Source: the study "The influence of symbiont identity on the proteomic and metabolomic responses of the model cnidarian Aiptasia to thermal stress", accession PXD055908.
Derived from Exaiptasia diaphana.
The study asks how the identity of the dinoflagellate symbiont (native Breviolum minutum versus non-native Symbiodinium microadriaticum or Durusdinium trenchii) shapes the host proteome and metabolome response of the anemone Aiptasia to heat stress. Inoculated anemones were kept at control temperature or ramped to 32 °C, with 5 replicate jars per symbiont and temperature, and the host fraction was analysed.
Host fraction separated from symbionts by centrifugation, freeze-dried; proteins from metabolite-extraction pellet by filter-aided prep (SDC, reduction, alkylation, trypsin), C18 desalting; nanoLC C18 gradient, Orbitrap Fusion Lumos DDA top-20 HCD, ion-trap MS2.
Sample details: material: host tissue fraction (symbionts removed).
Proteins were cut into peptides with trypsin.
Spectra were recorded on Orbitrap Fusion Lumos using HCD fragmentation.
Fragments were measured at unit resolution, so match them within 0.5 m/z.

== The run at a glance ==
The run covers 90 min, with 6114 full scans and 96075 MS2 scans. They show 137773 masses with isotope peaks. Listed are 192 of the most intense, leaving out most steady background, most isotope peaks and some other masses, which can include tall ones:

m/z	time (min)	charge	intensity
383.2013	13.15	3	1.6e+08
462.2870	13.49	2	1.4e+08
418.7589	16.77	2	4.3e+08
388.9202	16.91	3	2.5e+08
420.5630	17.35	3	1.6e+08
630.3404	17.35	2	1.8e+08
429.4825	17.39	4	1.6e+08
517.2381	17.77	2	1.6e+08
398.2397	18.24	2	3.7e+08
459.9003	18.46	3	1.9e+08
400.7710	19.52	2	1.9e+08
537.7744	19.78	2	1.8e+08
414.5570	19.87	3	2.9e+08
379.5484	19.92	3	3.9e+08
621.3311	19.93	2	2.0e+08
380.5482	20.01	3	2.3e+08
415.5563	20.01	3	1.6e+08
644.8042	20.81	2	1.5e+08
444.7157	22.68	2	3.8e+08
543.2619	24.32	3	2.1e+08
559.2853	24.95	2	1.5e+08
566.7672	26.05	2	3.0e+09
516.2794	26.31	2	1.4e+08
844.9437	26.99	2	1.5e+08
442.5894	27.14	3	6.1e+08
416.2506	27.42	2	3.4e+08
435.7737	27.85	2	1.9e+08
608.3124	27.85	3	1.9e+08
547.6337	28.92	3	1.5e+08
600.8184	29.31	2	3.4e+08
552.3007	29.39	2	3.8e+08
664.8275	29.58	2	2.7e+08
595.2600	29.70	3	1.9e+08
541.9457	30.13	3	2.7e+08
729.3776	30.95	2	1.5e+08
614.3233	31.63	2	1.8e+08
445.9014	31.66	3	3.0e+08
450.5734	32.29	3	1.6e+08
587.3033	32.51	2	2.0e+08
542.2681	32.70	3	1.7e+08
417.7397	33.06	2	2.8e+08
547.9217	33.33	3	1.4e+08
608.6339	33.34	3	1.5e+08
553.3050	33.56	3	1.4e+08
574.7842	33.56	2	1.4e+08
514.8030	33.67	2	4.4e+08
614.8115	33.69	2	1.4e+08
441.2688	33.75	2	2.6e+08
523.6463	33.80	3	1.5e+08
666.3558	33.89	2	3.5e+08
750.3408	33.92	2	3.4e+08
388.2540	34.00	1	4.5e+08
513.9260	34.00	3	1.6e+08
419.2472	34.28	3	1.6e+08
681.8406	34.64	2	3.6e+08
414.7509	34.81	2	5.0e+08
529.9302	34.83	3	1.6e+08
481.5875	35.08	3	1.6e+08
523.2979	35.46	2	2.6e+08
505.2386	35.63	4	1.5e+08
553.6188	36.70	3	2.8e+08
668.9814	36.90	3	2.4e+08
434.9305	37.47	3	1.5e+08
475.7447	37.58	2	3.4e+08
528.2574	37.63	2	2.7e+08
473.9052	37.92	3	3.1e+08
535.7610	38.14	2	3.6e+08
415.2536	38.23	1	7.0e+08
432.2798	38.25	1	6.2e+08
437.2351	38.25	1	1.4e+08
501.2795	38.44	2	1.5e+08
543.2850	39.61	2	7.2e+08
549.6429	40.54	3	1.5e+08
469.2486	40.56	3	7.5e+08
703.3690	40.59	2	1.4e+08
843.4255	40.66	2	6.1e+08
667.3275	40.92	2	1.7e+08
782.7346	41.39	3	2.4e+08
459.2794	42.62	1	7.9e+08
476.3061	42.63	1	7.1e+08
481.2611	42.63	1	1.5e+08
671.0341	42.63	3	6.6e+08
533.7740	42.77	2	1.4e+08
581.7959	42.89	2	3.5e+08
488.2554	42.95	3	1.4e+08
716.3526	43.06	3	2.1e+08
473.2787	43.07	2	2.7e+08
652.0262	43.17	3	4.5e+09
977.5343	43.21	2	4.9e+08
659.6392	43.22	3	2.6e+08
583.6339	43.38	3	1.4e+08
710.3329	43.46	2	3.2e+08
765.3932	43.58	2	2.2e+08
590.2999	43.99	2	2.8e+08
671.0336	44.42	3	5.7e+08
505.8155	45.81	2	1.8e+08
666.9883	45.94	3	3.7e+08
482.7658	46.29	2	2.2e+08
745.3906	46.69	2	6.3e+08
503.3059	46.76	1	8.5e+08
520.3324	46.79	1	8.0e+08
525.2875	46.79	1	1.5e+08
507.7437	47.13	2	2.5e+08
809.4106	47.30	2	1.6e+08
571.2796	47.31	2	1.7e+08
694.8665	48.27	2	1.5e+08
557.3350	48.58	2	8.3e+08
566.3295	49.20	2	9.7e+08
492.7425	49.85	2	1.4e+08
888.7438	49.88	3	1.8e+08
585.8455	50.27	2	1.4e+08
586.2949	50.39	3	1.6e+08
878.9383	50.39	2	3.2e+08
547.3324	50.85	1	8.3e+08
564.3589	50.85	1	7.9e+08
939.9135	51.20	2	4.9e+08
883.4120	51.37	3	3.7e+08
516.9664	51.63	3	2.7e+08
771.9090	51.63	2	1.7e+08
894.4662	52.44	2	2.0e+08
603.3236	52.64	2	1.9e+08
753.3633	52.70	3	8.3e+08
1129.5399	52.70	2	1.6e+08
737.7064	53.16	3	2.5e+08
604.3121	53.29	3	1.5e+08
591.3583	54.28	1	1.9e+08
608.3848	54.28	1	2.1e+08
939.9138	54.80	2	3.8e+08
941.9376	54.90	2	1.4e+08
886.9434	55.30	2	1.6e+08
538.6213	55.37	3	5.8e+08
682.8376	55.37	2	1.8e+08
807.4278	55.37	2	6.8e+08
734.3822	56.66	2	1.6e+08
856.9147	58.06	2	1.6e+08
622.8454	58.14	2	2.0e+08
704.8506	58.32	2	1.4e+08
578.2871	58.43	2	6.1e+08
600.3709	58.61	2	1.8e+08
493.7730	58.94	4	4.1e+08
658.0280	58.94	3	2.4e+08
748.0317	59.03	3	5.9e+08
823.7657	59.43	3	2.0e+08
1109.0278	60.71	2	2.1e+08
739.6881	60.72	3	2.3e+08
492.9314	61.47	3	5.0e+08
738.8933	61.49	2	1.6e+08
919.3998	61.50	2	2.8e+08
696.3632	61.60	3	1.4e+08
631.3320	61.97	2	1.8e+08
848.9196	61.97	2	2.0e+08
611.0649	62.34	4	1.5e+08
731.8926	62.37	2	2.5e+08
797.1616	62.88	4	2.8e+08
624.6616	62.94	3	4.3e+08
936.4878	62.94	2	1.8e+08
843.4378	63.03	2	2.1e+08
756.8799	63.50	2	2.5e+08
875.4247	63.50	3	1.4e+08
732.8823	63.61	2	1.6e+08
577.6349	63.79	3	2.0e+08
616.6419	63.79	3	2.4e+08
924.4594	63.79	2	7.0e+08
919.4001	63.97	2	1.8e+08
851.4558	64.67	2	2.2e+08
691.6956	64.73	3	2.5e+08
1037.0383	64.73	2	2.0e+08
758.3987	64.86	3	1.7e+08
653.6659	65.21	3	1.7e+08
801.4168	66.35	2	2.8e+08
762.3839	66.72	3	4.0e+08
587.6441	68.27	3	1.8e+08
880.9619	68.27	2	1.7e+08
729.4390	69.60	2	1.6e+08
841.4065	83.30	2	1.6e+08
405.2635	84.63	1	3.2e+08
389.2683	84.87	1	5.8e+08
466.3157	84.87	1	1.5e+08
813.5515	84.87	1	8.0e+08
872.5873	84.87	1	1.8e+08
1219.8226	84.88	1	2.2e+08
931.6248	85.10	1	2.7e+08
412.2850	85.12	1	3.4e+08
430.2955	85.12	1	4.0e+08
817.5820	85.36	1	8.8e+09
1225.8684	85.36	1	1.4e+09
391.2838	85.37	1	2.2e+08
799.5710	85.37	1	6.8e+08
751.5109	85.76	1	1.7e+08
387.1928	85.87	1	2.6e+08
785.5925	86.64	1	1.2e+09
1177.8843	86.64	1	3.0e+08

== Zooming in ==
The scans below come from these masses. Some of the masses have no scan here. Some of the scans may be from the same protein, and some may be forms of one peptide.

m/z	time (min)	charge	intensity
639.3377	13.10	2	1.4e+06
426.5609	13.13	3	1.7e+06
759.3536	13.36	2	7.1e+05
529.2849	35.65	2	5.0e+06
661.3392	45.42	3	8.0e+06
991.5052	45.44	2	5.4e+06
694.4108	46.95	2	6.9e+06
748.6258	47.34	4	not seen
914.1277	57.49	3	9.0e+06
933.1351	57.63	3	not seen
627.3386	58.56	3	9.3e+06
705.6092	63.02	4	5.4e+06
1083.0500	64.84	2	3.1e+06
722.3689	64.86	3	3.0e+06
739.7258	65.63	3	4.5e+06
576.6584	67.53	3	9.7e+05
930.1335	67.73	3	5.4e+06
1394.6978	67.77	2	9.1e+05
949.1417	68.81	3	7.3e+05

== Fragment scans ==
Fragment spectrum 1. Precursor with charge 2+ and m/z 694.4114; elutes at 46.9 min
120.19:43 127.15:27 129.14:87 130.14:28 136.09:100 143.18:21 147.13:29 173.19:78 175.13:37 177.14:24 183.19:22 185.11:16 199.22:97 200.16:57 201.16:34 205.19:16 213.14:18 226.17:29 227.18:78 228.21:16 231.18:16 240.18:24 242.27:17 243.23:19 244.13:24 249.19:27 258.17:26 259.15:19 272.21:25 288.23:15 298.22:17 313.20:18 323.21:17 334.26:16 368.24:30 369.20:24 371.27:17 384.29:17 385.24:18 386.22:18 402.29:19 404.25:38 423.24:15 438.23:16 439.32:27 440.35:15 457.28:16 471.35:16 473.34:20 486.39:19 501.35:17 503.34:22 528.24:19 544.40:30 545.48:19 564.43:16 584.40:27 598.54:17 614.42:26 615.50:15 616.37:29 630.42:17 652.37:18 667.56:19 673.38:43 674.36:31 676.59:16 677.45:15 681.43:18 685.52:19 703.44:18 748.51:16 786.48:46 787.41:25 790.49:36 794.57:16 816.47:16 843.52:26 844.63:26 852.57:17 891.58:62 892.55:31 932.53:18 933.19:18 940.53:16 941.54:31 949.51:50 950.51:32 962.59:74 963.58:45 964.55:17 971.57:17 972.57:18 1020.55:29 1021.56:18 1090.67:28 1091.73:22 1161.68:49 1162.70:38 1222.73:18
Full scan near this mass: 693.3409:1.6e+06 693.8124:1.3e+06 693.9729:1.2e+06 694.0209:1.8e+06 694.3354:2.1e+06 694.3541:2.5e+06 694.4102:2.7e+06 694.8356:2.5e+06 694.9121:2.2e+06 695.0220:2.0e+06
Ions assigned: 129.14: y_1-H2O, 147.13: y_1, 199.22: a_2, 227.18: b_2, 243.23: y_2-NH3, 298.22: b_3, 404.25: y_4, 503.34: y_5, 616.37: y_6, 703.44: y_7, 790.49: y_8, 891.58: y_9, 892.55: y_9 isotope, 962.59: y_10, 963.58: y_10 isotope, 1090.67: y_11, 1091.73: y_11 isotope, 1161.68: y_12, 1162.70: y_12 isotope
Peptide call: ILAQATSSLVSGIK, probability 99%

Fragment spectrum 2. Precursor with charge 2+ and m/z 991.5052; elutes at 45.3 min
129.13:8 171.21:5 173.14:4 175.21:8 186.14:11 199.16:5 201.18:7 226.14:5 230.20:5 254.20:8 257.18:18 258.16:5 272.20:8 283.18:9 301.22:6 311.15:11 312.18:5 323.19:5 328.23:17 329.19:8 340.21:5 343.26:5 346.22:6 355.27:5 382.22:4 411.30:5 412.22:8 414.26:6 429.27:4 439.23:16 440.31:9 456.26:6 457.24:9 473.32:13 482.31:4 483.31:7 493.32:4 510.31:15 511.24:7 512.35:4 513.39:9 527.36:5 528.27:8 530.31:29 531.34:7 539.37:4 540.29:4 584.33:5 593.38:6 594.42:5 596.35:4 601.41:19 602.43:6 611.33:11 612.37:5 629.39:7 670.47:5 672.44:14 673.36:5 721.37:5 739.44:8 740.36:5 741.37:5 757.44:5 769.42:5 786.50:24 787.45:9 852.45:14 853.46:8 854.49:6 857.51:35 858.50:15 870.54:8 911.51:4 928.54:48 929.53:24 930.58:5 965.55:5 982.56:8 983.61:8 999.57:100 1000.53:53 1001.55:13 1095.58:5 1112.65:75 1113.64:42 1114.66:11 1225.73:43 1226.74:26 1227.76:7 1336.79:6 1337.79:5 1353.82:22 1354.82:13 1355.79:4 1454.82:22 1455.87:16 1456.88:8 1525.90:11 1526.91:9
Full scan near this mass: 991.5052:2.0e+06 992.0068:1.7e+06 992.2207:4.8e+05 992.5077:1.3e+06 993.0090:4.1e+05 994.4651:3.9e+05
Ions assigned: 173.14: a_2, 175.21: y_1, 201.18: b_2, 254.20: b_3-H2O, 301.22: a_4, 311.15: b_4-H2O, 329.19: b_4, 429.27: a_5, 439.23: b_5-H2O, 457.24: b_5, 473.32: y_4, 510.31: b_6-H2O, 513.39: y_5-NH3, 528.27: b_6, 530.31: y_5, 531.34: y_5 isotope, 584.33: y_6-NH3, 601.41: y_6, 602.43: y_6 isotope, 611.33: b_7-H2O, 629.39: b_7, 672.44: y_7, 673.36: y_7 isotope, 739.44: b_8-H2O, 757.44: b_8, 769.42: y_8-NH3, 786.50: y_8, 787.45: y_8 isotope, 852.45: b_9-H2O, 857.51: y_9, 858.50: y_9 isotope, 870.54: b_9, 911.51: y_10-NH3, 928.54: y_10, 929.53: y_10 isotope, 965.55: b_10-H2O, 999.57: y_11, 1000.53: y_11 isotope, 1095.58: y_12-NH3, 1112.65: y_12, 1113.64: y_12 isotope, 1225.73: y_13, 1226.74: y_13 isotope, 1336.79: y_14-NH3, 1337.79: y_14-NH3 isotope, 1353.82: y_14, 1354.82: y_14 isotope, 1454.82: y_15, 1455.87: y_15 isotope, 1525.90: y_16, 1526.91: y_16 isotope
Peptide call: EAAGQATQLIAAANAAGPSNR, probability 99%

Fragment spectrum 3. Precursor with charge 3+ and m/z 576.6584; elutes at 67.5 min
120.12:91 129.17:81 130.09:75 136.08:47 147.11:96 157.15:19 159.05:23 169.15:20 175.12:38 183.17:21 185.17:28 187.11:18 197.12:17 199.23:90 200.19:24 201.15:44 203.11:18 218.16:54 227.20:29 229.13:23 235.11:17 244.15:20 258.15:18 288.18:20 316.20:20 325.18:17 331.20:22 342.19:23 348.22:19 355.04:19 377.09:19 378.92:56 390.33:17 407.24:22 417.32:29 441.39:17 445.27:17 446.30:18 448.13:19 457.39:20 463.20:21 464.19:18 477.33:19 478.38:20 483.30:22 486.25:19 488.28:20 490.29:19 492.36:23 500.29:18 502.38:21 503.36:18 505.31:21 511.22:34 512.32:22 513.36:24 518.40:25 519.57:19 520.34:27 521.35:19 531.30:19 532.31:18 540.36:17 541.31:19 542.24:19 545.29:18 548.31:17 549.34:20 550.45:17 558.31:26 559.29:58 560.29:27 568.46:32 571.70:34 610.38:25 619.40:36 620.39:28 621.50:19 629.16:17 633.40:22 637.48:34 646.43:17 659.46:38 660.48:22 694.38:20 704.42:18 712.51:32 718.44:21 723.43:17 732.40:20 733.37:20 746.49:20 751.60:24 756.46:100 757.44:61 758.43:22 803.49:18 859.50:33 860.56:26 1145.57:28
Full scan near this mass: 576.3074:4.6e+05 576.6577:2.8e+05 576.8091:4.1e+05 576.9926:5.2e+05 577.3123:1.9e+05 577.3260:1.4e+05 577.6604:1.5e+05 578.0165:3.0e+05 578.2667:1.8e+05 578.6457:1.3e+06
Ions assigned: 120.12: immonium F, 129.17: y_1-H2O, 136.08: immonium Y, 147.11: y_1, 199.23: a_2, 227.20: b_2, 229.13: y_2-NH3, 342.19: b_3, 378.92: y_6(2+), 637.48: y_10(2+), 659.46: y_5, 694.38: y_11(2+) or b_6-H2O, 712.51: b_6, 751.60: y_12(2+), 756.46: y_6, 757.44: y_6 isotope, 859.50: b_7, 1145.57: y_9
Peptide call: LIDLKEFLPSYYVK, probability 99%

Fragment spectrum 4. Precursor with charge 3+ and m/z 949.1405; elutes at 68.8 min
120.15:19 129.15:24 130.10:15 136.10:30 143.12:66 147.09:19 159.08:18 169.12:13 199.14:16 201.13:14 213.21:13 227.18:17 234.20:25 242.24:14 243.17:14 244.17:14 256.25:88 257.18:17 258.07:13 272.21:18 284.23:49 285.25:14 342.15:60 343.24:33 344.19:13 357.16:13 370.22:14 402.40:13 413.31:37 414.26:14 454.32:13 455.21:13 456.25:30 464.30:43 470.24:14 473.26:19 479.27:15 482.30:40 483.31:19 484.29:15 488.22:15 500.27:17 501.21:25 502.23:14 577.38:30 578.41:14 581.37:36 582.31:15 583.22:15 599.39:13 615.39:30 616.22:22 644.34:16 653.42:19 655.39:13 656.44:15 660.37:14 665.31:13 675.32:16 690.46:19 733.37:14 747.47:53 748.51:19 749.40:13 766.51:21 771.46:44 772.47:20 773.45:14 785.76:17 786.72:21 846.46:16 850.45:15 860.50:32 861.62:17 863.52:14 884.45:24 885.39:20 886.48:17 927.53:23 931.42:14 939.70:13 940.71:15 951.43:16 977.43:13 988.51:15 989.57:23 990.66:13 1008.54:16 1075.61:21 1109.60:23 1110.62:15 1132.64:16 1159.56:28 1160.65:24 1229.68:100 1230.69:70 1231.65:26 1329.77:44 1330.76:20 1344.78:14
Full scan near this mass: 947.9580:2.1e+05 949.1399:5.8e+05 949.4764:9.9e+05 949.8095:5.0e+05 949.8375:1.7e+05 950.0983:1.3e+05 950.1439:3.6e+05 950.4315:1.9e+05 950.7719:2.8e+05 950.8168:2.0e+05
Ions assigned: 129.15: y_1-H2O, 136.10: immonium Y, 143.12: a_1, 147.09: y_1, 234.20: y_2, 256.25: a_2, 284.23: b_2, 413.31: b_3, 414.26: b_3 isotope, 464.30: y_4, 482.30: b_4-H2O, 500.27: b_4, 577.38: y_5, 578.41: y_5 isotope, 581.37: b_5-H2O or b_10(2+), 599.39: b_5, 615.39: y_12(2+), 656.44: b_6, 690.46: y_6, 747.47: y_7, 748.51: y_7 isotope, 771.46: b_7, 772.47: b_7 isotope, 860.50: y_8, 861.62: y_8 isotope, 884.45: b_8, 988.51: y_9, 1075.61: y_10, 1132.64: y_11, 1229.68: y_12, 1230.69: y_12 isotope, 1344.78: y_13
Peptide call: (cam)-LLESVGDLYNNPEDPGSQLGLITESK, probability 75%

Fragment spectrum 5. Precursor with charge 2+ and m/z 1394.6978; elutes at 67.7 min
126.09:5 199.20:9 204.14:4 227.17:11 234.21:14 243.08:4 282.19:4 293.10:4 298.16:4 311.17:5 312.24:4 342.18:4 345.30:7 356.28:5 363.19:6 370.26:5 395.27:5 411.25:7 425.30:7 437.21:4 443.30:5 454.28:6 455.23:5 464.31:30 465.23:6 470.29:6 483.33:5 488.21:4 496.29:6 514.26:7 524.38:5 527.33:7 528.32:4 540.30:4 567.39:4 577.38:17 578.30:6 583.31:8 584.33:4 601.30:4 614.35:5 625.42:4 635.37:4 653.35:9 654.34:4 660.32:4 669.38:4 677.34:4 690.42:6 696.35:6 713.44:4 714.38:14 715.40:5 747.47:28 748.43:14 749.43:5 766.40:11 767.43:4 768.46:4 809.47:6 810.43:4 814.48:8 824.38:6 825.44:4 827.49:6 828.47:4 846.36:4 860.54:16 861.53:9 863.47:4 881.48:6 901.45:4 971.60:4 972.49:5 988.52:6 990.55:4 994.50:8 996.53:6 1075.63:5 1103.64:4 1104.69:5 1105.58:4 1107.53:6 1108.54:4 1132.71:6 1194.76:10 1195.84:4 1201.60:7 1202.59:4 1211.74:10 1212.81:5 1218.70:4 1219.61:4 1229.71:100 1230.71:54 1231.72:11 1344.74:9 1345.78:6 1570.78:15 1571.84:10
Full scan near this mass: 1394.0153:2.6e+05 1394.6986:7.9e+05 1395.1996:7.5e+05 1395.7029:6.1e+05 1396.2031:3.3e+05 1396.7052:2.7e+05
Ions assigned: 199.20: a_2, 227.17: b_2, 234.21: y_2, 345.30: y_3-H2O, 356.28: b_3, 363.19: y_3, 425.30: b_4-H2O, 443.30: b_4, 464.31: y_4, 465.23: y_4 isotope, 514.26: a_5, 524.38: b_5-H2O, 577.38: y_5, 578.30: y_5 isotope, 690.42: y_6, 696.35: b_7-H2O, 714.38: b_7, 715.40: b_7 isotope, 747.47: y_7, 748.43: y_7 isotope, 809.47: b_8-H2O, 810.43: b_8-H2O isotope, 827.49: b_8, 860.54: y_8, 861.53: y_8 isotope, 971.60: y_9-NH3, 972.49: b_9-H2O, 988.52: y_9, 990.55: b_9, 1075.63: y_10, 1104.69: b_10, 1105.58: b_10 isotope, 1132.71: y_11, 1201.60: b_11-NH3, 1202.59: b_11-NH3 isotope, 1211.74: y_12-H2O, 1212.81: y_12-H2O isotope, 1218.70: b_11, 1219.61: b_11 isotope, 1229.71: y_12, 1230.71: y_12 isotope, 1344.74: y_13, 1345.78: y_13 isotope, 1570.78: y_15, 1571.84: y_15 isotope
Peptide call: LLESVGDLYNNPEDPGSQLGLITESK, probability 99%

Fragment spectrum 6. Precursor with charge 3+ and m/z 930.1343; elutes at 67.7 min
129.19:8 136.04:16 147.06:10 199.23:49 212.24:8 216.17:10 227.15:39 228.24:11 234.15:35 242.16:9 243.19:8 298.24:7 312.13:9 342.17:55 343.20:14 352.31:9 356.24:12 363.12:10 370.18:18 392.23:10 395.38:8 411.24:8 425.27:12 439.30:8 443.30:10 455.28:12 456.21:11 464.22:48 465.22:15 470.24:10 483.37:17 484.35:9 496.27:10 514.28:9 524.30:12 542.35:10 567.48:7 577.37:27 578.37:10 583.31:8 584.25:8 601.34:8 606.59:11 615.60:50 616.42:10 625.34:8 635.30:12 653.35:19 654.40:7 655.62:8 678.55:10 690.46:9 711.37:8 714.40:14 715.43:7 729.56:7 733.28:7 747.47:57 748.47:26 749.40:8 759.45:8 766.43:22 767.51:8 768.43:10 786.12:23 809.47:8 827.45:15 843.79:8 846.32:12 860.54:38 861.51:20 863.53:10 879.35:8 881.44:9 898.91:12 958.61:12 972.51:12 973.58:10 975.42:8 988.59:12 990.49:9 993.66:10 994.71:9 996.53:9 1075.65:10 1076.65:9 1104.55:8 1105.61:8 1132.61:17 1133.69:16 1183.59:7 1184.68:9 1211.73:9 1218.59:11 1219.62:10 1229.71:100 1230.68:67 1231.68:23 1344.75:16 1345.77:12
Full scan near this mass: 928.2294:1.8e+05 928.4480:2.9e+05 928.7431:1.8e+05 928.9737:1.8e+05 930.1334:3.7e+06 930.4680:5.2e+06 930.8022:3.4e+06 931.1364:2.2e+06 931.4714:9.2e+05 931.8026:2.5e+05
Same neutral mass as scan 5, in a different charge state and at about the same time. Shared peaks include that scan's y_6, y_7, y_8, y_9, y_10, y_11, y_12 and y_13.
Ions assigned: 136.04: immonium Y, 147.06: y_1, 199.23: a_2, 216.17: y_2-H2O, 227.15: b_2, 234.15: y_2, 356.24: b_3, 363.12: y_3, 425.27: b_4-H2O, 443.30: b_4, 464.22: y_4, 465.22: y_4 isotope, 524.30: b_5-H2O, 542.35: b_5, 577.37: y_5, 578.37: y_5 isotope, 615.60: y_12(2+), 690.46: y_6, 714.40: b_7, 715.43: b_7 isotope, 729.56: y_7-H2O, 747.47: y_7, 748.47: y_7 isotope, 786.12: y_15(2+), 809.47: b_8-H2O, 827.45: b_8, 860.54: y_8, 861.51: y_8 isotope, 972.51: b_9-H2O or y_18-H2O(2+), 988.59: y_9, 990.49: b_9, 1075.65: y_10, 1076.65: y_10 isotope, 1104.55: b_10, 1132.61: y_11, 1211.73: y_12-H2O, 1218.59: b_11, 1219.62: b_11 isotope, 1229.71: y_12, 1230.68: y_12 isotope, 1344.75: y_13, 1345.77: y_13 isotope
Peptide call: LLESVGDLYNNPEDPGSQLGLITESK, probability 99%

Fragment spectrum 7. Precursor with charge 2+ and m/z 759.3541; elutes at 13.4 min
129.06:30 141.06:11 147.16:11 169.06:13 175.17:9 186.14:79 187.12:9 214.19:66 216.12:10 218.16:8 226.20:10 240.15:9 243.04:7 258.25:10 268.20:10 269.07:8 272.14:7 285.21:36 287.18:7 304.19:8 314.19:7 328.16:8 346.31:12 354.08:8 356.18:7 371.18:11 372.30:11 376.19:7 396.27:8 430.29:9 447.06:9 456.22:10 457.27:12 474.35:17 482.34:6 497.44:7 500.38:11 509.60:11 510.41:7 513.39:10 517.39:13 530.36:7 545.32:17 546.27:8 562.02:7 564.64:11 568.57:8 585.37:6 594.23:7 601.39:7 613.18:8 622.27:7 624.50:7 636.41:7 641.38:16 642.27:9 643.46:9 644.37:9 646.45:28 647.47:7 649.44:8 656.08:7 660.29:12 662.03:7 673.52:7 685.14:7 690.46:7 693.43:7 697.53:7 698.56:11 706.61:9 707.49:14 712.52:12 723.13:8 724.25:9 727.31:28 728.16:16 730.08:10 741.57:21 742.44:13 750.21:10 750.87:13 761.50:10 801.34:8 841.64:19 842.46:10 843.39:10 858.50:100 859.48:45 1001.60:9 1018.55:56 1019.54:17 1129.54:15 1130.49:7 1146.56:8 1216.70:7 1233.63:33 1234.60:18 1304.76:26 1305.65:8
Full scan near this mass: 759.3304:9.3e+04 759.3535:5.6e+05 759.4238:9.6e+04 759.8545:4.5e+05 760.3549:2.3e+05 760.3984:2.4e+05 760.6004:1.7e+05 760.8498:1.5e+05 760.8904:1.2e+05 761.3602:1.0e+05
Ions assigned: 147.16: y_1, 186.14: a_2, 214.19: b_2, 218.16: y_2, 268.20: b_3-NH3, 285.21: b_3, 346.31: y_3, 372.30: b_4, 457.27: y_4-NH3, 474.35: y_4, 482.34: b_5-H2O, 500.38: b_5, 545.32: y_5, 546.27: y_5 isotope, 646.45: y_6, 647.47: y_6 isotope, 660.29: b_6, 693.43: y_13-H2O(2+), 761.50: y_7, 858.50: y_8, 859.48: y_8 isotope, 1018.55: y_9, 1019.54: y_9 isotope, 1129.54: y_10-NH3, 1130.49: y_10-NH3 isotope, 1146.56: y_10, 1233.63: y_11, 1234.60: y_11 isotope, 1304.76: y_12, 1305.65: y_12 isotope
Peptide call: NVASQC(cam)PDTAQQAK, probability 99%

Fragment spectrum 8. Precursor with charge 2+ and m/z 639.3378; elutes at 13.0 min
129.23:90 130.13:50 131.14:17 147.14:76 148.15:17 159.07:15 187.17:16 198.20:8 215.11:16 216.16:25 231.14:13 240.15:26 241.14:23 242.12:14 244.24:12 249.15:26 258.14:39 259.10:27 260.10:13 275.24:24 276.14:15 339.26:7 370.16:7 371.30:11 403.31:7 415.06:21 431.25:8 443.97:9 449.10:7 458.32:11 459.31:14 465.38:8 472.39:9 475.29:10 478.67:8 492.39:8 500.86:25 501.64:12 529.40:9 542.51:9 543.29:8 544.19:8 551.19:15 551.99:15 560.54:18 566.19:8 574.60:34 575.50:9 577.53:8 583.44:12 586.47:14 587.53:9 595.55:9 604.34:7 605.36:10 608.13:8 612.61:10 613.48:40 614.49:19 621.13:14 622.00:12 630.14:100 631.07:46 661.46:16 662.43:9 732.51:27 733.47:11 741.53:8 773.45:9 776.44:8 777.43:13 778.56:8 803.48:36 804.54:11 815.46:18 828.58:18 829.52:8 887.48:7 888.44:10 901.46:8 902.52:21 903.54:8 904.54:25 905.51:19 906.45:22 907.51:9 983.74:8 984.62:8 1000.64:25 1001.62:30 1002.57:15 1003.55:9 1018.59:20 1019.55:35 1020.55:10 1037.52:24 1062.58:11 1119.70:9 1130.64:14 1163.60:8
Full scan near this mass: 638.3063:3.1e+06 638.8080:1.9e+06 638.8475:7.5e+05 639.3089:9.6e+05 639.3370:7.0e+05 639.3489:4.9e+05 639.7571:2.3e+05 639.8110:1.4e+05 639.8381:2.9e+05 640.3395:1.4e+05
Ions assigned: 147.14: y_1, 159.07: b_2, 260.10: b_3, 275.24: y_2, 371.30: y_3-NH3, 459.31: y_4, 475.29: b_5, 560.54: y_11(2+), 630.14: prec-H2O(2+), 661.46: y_6, 732.51: y_7, 733.47: y_7 isotope, 803.48: y_8, 804.54: y_8 isotope, 887.48: y_9-NH3, 904.54: y_9, 1018.59: y_10, 1119.70: y_11
Peptide call: SATNTAASDALKK, probability 99%

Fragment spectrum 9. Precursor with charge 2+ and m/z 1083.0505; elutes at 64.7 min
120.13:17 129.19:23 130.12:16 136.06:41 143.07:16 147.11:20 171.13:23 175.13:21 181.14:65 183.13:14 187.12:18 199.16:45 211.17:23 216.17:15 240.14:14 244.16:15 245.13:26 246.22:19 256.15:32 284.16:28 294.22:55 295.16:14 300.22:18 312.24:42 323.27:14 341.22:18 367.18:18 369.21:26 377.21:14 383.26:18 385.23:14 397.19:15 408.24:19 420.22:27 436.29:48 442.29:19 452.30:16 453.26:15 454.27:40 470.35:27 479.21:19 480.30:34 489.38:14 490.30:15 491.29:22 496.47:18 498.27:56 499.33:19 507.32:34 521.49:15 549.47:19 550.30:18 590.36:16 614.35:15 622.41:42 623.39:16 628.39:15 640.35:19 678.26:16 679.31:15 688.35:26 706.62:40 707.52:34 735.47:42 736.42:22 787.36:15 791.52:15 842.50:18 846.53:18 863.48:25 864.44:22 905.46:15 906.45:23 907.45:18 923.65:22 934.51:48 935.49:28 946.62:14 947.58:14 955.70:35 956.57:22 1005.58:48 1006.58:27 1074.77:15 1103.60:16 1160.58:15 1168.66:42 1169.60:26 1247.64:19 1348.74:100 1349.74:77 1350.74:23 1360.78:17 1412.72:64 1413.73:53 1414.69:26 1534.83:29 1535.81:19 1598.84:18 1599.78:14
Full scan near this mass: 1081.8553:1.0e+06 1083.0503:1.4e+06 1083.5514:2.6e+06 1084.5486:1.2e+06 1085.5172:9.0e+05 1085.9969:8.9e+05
Ions assigned: 120.13: immonium F, 129.19: y_1-H2O, 136.06: immonium Y, 143.07: b_2, 147.11: y_1, 246.22: y_2, 256.15: b_3, 436.29: b_5-H2O, 454.27: b_5, 489.38: y_4-H2O, 490.30: y_4-NH3, 507.32: y_4, 622.41: y_5, 623.39: y_5 isotope, 735.47: y_6, 736.42: y_6 isotope, 863.48: y_7, 934.51: y_8, 935.49: y_8 isotope, 955.70: y_17(2+), 1005.58: y_9, 1006.58: y_9 isotope, 1160.58: b_11, 1168.66: y_10, 1169.60: y_10 isotope, 1412.72: y_12, 1413.73: y_12 isotope, 1598.84: y_14, 1599.78: y_14 isotope
Peptide call: AALPTIGEPM(ox)YAAQLDNFVK, probability 99%

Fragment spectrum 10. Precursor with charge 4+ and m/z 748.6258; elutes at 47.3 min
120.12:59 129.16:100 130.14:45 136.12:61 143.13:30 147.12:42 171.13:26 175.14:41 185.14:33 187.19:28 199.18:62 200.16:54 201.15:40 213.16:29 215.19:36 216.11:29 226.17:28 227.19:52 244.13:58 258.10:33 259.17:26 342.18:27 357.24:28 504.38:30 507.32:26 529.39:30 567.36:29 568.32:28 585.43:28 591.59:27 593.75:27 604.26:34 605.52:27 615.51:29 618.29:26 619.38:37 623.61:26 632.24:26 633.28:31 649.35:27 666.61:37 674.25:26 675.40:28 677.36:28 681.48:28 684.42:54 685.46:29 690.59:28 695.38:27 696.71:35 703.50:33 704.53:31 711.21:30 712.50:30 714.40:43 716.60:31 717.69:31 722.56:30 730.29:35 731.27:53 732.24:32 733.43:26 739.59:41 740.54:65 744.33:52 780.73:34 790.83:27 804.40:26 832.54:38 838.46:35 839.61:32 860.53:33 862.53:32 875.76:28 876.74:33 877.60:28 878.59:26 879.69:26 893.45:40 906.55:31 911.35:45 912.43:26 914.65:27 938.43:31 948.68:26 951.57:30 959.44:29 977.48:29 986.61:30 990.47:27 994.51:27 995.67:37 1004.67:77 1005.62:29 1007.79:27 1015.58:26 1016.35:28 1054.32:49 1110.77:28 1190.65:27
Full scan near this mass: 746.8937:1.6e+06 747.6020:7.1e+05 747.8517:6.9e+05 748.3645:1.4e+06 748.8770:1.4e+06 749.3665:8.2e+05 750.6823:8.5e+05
Ions assigned: 175.14: y_1, 199.18: a_2, 227.19: b_2, 633.28: y_5, 744.33: prec-H2O(4+), 832.54: y_23(3+), 862.53: y_7, 875.76: y_15(2+), 893.45: b_18(2+), 959.44: y_8-H2O, 977.48: y_8, 1004.67: y_18(2+), 1054.32: y_19(2+), 1110.77: y_20(2+)
Peptide call: ILAQATSSLVSGIKSEAETQDDNDSQKR, probability 99%

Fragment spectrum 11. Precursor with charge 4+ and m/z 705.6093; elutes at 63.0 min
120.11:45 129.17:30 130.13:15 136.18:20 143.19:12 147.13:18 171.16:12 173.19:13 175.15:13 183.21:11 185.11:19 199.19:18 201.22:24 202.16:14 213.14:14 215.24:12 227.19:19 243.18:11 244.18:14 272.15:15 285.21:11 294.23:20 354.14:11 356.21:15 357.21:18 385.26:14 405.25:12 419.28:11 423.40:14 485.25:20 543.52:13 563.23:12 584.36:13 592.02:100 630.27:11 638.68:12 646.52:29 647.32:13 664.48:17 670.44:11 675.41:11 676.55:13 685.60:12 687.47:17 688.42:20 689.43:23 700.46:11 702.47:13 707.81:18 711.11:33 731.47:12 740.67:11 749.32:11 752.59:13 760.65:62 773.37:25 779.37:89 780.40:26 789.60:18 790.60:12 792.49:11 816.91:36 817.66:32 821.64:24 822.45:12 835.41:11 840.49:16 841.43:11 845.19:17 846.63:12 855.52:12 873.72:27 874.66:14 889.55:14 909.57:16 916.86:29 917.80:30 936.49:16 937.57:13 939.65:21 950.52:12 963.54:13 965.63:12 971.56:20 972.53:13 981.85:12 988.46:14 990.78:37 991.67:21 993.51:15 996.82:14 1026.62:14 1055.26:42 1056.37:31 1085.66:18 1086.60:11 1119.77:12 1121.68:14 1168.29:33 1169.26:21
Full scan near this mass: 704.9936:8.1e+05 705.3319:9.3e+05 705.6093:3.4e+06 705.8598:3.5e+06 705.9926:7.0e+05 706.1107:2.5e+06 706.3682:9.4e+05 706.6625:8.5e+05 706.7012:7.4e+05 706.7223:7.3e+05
Ions assigned: 120.11: immonium F, 147.13: y_1, 171.16: b_2, 485.25: b_5, 700.46: b_13(2+), 711.11: y_12(2+), 749.32: y_6, 760.65: y_13(2+), 779.37: y_20(3+), 816.91: y_14(2+), 840.49: b_8, 873.72: y_15(2+), 971.56: b_18(2+), 990.78: y_17(2+), 993.51: y_8, 1055.26: y_18(2+), 1119.77: y_19(2+), 1121.68: y_9, 1168.29: y_20(2+)
Peptide call: LGISNPEEFSLLVEGIKDEKEESEK, probability 99%

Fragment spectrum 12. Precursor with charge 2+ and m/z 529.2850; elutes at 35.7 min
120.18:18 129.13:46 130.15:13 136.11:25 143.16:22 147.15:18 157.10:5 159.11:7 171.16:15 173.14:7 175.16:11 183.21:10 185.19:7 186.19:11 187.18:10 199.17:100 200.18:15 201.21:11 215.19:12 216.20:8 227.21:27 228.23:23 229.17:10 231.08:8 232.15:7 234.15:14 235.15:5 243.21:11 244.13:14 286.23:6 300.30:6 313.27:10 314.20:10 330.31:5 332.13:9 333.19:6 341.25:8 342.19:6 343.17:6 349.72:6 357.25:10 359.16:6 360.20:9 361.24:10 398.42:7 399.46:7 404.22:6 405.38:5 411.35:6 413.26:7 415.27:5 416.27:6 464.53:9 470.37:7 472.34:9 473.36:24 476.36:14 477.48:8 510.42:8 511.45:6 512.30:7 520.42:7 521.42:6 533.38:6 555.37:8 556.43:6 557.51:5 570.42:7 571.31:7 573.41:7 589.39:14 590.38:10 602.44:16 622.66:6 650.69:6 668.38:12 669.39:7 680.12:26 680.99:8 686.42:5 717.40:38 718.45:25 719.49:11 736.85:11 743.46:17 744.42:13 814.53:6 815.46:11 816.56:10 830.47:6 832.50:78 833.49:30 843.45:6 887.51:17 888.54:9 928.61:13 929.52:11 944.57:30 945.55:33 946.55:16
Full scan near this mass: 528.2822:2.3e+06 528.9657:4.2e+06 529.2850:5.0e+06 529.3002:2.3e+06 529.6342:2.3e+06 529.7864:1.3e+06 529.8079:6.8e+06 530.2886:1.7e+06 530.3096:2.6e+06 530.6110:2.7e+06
Ions assigned: 143.16: a_2, 157.10: y_1-H2O, 171.16: b_2, 175.16: y_1, 215.19: y_2-NH3, 228.23: b_3, 313.27: a_4, 341.25: b_4, 343.17: y_3-NH3, 360.20: y_3, 473.36: y_4, 602.44: y_5, 717.40: y_6, 830.47: y_7, 887.51: y_8, 888.54: y_8 isotope, 944.57: y_9
Peptide call: LGGLDELQGR, probability 99%

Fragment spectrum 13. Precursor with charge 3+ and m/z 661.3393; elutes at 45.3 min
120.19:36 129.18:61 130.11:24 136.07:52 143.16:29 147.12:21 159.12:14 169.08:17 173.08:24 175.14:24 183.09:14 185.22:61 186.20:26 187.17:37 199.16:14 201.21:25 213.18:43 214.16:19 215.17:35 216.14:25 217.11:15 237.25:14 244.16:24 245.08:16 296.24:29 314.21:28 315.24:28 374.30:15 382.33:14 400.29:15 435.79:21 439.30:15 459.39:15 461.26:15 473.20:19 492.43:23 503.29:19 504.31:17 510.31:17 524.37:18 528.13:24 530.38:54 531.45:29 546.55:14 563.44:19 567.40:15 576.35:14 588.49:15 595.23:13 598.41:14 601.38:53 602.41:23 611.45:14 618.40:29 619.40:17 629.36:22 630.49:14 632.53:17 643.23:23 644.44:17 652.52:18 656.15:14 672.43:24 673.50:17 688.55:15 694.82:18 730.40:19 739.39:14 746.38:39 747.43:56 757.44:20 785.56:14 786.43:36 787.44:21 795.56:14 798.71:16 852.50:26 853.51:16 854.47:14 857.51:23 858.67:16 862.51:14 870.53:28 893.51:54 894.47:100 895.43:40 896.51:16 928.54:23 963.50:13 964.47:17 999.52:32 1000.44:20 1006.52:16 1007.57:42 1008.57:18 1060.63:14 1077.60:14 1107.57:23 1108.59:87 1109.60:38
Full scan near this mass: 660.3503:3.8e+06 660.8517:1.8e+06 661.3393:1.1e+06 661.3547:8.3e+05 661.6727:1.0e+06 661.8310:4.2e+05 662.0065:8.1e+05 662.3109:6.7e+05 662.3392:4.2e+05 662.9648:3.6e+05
The same neutral mass as scan 2, in a different charge state and at about the same time. Recurring here: that scan's y_4, y_5, y_6, y_7, y_8, y_9, y_10 and y_11.
Ions assigned: 173.08: a_2, 175.14: y_1, 183.09: b_2-H2O, 201.21: b_2, 244.16: a_3, 473.20: y_4, 492.43: b_10(2+), 510.31: b_6-H2O, 528.13: b_11(2+) or b_6, 530.38: y_5, 563.44: b_12(2+), 601.38: y_6, 602.41: y_6 isotope, 629.36: b_7, 656.15: b_14(2+), 672.43: y_7, 739.39: b_8-H2O, 746.38: b_17-H2O(2+), 757.44: b_8, 786.43: y_8, 787.44: y_8 isotope, 852.50: b_9-H2O, 853.51: b_9-H2O isotope, 857.51: y_9, 858.67: y_9 isotope, 870.53: b_9, 928.54: y_10, 999.52: y_11, 1000.44: y_11 isotope
Peptide call: EAAGQATQLIAAANAAGPSNR, probability 99%

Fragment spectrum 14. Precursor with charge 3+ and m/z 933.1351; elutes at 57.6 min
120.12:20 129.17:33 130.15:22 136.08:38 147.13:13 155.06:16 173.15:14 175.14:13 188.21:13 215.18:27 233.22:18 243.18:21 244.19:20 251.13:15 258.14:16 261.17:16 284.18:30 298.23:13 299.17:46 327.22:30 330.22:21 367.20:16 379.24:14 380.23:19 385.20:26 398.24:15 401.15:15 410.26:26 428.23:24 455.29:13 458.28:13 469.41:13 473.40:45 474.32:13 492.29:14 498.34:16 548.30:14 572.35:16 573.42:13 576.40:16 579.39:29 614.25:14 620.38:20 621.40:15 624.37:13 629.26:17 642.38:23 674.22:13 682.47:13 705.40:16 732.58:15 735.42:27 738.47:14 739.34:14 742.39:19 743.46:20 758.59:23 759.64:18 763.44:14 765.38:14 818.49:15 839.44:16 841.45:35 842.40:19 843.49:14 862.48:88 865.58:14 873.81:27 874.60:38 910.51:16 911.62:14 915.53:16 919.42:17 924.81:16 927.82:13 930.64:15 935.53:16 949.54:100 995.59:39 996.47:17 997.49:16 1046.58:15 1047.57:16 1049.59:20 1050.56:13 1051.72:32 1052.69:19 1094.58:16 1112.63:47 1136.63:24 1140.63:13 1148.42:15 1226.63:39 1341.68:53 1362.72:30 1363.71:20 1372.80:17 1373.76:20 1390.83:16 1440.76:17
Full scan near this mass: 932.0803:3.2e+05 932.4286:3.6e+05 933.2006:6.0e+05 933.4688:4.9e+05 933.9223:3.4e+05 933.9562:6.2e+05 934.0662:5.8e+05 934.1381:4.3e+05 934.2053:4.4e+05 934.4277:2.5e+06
Ions assigned: 129.17: b_1, 147.13: y_1, 576.40: y_6, 629.26: b_6, 705.40: y_7, 732.58: y_14(2+), 742.39: b_7, 818.49: y_8, 841.45: b_8, 842.40: b_8 isotope, 930.64: y_18(2+), 1049.59: y_10, 1050.56: y_10 isotope, 1051.72: b_10, 1052.69: b_10 isotope, 1136.63: y_11, 1362.72: y_13, 1363.71: y_13 isotope
Peptide call: (cam)-AADKGELVPLPGETPESC(cam)ALELGATSK, probability 30% or AADKGE(cam)LVPLPGETPESC(cam)ALELGATSK, probability 20% or AAD(cam)KGELVPLPGETPESC(cam)ALELGATSK, probability 15% or AADK(cam)GELVPLPGETPESC(cam)ALELGATSK, probability 5%

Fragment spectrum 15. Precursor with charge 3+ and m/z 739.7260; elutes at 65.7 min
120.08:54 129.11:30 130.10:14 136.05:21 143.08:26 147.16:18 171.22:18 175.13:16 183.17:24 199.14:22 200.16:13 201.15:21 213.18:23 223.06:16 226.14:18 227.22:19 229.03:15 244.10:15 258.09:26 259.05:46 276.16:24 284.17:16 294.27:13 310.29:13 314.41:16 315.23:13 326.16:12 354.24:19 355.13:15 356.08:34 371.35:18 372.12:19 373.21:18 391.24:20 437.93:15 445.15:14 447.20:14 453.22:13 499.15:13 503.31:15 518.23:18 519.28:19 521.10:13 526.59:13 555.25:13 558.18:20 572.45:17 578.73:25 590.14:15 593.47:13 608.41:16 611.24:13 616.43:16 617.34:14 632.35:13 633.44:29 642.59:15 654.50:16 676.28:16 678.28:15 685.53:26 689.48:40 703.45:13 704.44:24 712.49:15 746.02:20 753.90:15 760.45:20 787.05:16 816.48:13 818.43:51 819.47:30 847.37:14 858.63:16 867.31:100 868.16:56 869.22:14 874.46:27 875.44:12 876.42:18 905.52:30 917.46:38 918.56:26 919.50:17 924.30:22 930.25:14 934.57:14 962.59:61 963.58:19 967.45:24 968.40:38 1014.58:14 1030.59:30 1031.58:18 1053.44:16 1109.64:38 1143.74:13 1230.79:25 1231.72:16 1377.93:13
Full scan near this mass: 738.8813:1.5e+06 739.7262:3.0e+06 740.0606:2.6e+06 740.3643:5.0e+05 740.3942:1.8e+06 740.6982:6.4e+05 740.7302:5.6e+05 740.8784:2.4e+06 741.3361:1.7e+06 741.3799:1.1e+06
Against scan 11, this peptide measures about 602.25 Da lighter. Shared peaks include scan 11's b_2 and y_1. Moved by the same mass, divided by the ion's charge: that scan's y_8 to 391.24 (y_3 here), y_9 to 519.28 (y_4 here), y_15(2+) to 572.45 (y_10(2+) here), y_18(2+) to 753.90 (y_13(2+) here), y_20(2+) to 867.31 (y_15(2+) here).
Ions assigned: 120.08: immonium F, 129.11: y_1-H2O, 143.08: a_2, 147.16: y_1, 171.22: b_2, 276.16: y_2, 284.17: b_3, 391.24: y_3, 519.28: y_4, 572.45: y_10(2+), 632.35: y_5, 689.48: y_6 or y_12(2+), 753.90: y_13(2+), 818.43: y_7, 819.47: y_7 isotope, 867.31: y_15(2+), 917.46: y_8, 918.56: y_8 isotope, 924.30: y_16(2+), 962.59: b_18-H2O(2+), 967.45: y_17(2+), 1030.59: y_9, 1031.58: y_9 isotope, 1143.74: y_10, 1230.79: y_11, 1231.72: y_11 isotope
Peptide call: LGISNPEEFSLLVEGIKDEK, probability 99%

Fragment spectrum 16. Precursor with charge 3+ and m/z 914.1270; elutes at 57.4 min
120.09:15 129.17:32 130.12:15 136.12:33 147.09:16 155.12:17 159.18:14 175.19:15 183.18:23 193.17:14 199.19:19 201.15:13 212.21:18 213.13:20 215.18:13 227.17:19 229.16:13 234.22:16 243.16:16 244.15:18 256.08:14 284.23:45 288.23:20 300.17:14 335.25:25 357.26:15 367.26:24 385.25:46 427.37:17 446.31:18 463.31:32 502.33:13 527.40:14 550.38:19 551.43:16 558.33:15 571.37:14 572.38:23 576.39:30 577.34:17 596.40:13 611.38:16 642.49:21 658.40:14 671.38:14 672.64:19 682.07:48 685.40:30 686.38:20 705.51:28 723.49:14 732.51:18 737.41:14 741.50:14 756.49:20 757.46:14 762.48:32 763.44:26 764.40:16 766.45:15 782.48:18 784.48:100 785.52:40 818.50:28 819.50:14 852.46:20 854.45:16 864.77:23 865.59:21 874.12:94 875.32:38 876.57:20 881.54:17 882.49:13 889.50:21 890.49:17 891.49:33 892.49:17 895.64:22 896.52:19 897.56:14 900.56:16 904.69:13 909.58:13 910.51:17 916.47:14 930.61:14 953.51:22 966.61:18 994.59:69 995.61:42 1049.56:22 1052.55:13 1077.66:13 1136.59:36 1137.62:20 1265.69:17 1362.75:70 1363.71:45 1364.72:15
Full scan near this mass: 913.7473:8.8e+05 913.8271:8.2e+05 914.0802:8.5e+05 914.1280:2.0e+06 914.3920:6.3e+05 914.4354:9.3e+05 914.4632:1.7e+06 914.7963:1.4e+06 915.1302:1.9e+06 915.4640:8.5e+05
Ions assigned: 129.17: y_1-H2O, 147.09: y_1, 234.22: y_2, 335.25: y_3, 446.31: y_5-NH3, 463.31: y_5, 558.33: y_6-H2O, 572.38: b_6, 576.39: y_6, 682.07: y_13(2+), 685.40: b_7, 705.51: y_7, 732.51: y_14(2+), 756.49: a_8, 766.45: b_8-H2O, 784.48: b_8, 785.52: b_8 isotope, 818.50: y_8, 819.50: y_8 isotope, 874.12: y_17(2+), 881.54: b_9, 889.50: y_9, 930.61: y_18(2+), 966.61: a_10, 994.59: b_10, 995.61: b_10 isotope, 1049.56: y_10, 1136.59: y_11, 1137.62: y_11 isotope, 1265.69: y_12, 1362.75: y_13, 1363.71: y_13 isotope
Peptide call: AADKGELVPLPGETPESC(cam)ALELGATSK, probability 99%

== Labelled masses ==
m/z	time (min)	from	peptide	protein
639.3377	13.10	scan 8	SATNTAASDALKK	Talin (A0A913YQ65)
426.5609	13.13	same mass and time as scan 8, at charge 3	SATNTAASDALKK	Talin (A0A913YQ65)
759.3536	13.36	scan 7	NVASQC(cam)PDTAQQAK	Talin (A0A913YQ65)
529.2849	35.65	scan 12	LGGLDELQGR	Talin (A0A913YQ65)
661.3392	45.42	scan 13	EAAGQATQLIAAANAAGPSNR	Talin (A0A913YQ65)
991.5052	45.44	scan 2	EAAGQATQLIAAANAAGPSNR	Talin (A0A913YQ65)
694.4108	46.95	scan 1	ILAQATSSLVSGIK	Talin (A0A913YQ65)
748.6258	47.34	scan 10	ILAQATSSLVSGIKSEAETQDDNDSQKR	Talin (A0A913YQ65)
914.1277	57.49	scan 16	AADKGELVPLPGETPESC(cam)ALELGATSK	Talin (A0A913YQ65)
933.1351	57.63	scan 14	(cam)-AADKGELVPLPGETPESC(cam)ALELGATSK (only a guess)	Talin (A0A913YQ65), if the peptide is right
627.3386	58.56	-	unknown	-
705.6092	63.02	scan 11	LGISNPEEFSLLVEGIKDEKEESEK	Talin (A0A913YQ65)
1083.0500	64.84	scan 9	AALPTIGEPM(ox)YAAQLDNFVK	Talin (A0A913YQ65)
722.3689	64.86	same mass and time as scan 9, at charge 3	AALPTIGEPM(ox)YAAQLDNFVK	Talin (A0A913YQ65)
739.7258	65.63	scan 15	LGISNPEEFSLLVEGIKDEK	Talin (A0A913YQ65)
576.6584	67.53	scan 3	LIDLKEFLPSYYVK	Talin (A0A913YQ65)
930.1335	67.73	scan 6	LLESVGDLYNNPEDPGSQLGLITESK	Talin (A0A913YQ65)
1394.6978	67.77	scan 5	LLESVGDLYNNPEDPGSQLGLITESK	Talin (A0A913YQ65)
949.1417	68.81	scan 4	(cam)-LLESVGDLYNNPEDPGSQLGLITESK (uncertain)	Talin (A0A913YQ65), if the peptide is right

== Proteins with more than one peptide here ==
- Scans 1, 2, 3, 5, 6, 7, 8, 9, 10, 11, 12, 13, 15 and 16: 12 peptides of Talin (A0A913YQ65). These scans cover residues 120-144, 269-282, 297-306, 710-723, 851-878, 922-934, 946-966, 988-1013, 1028-1047 and 1092-1118 of its 2512 residues. Scans 4 and 14 may belong here too.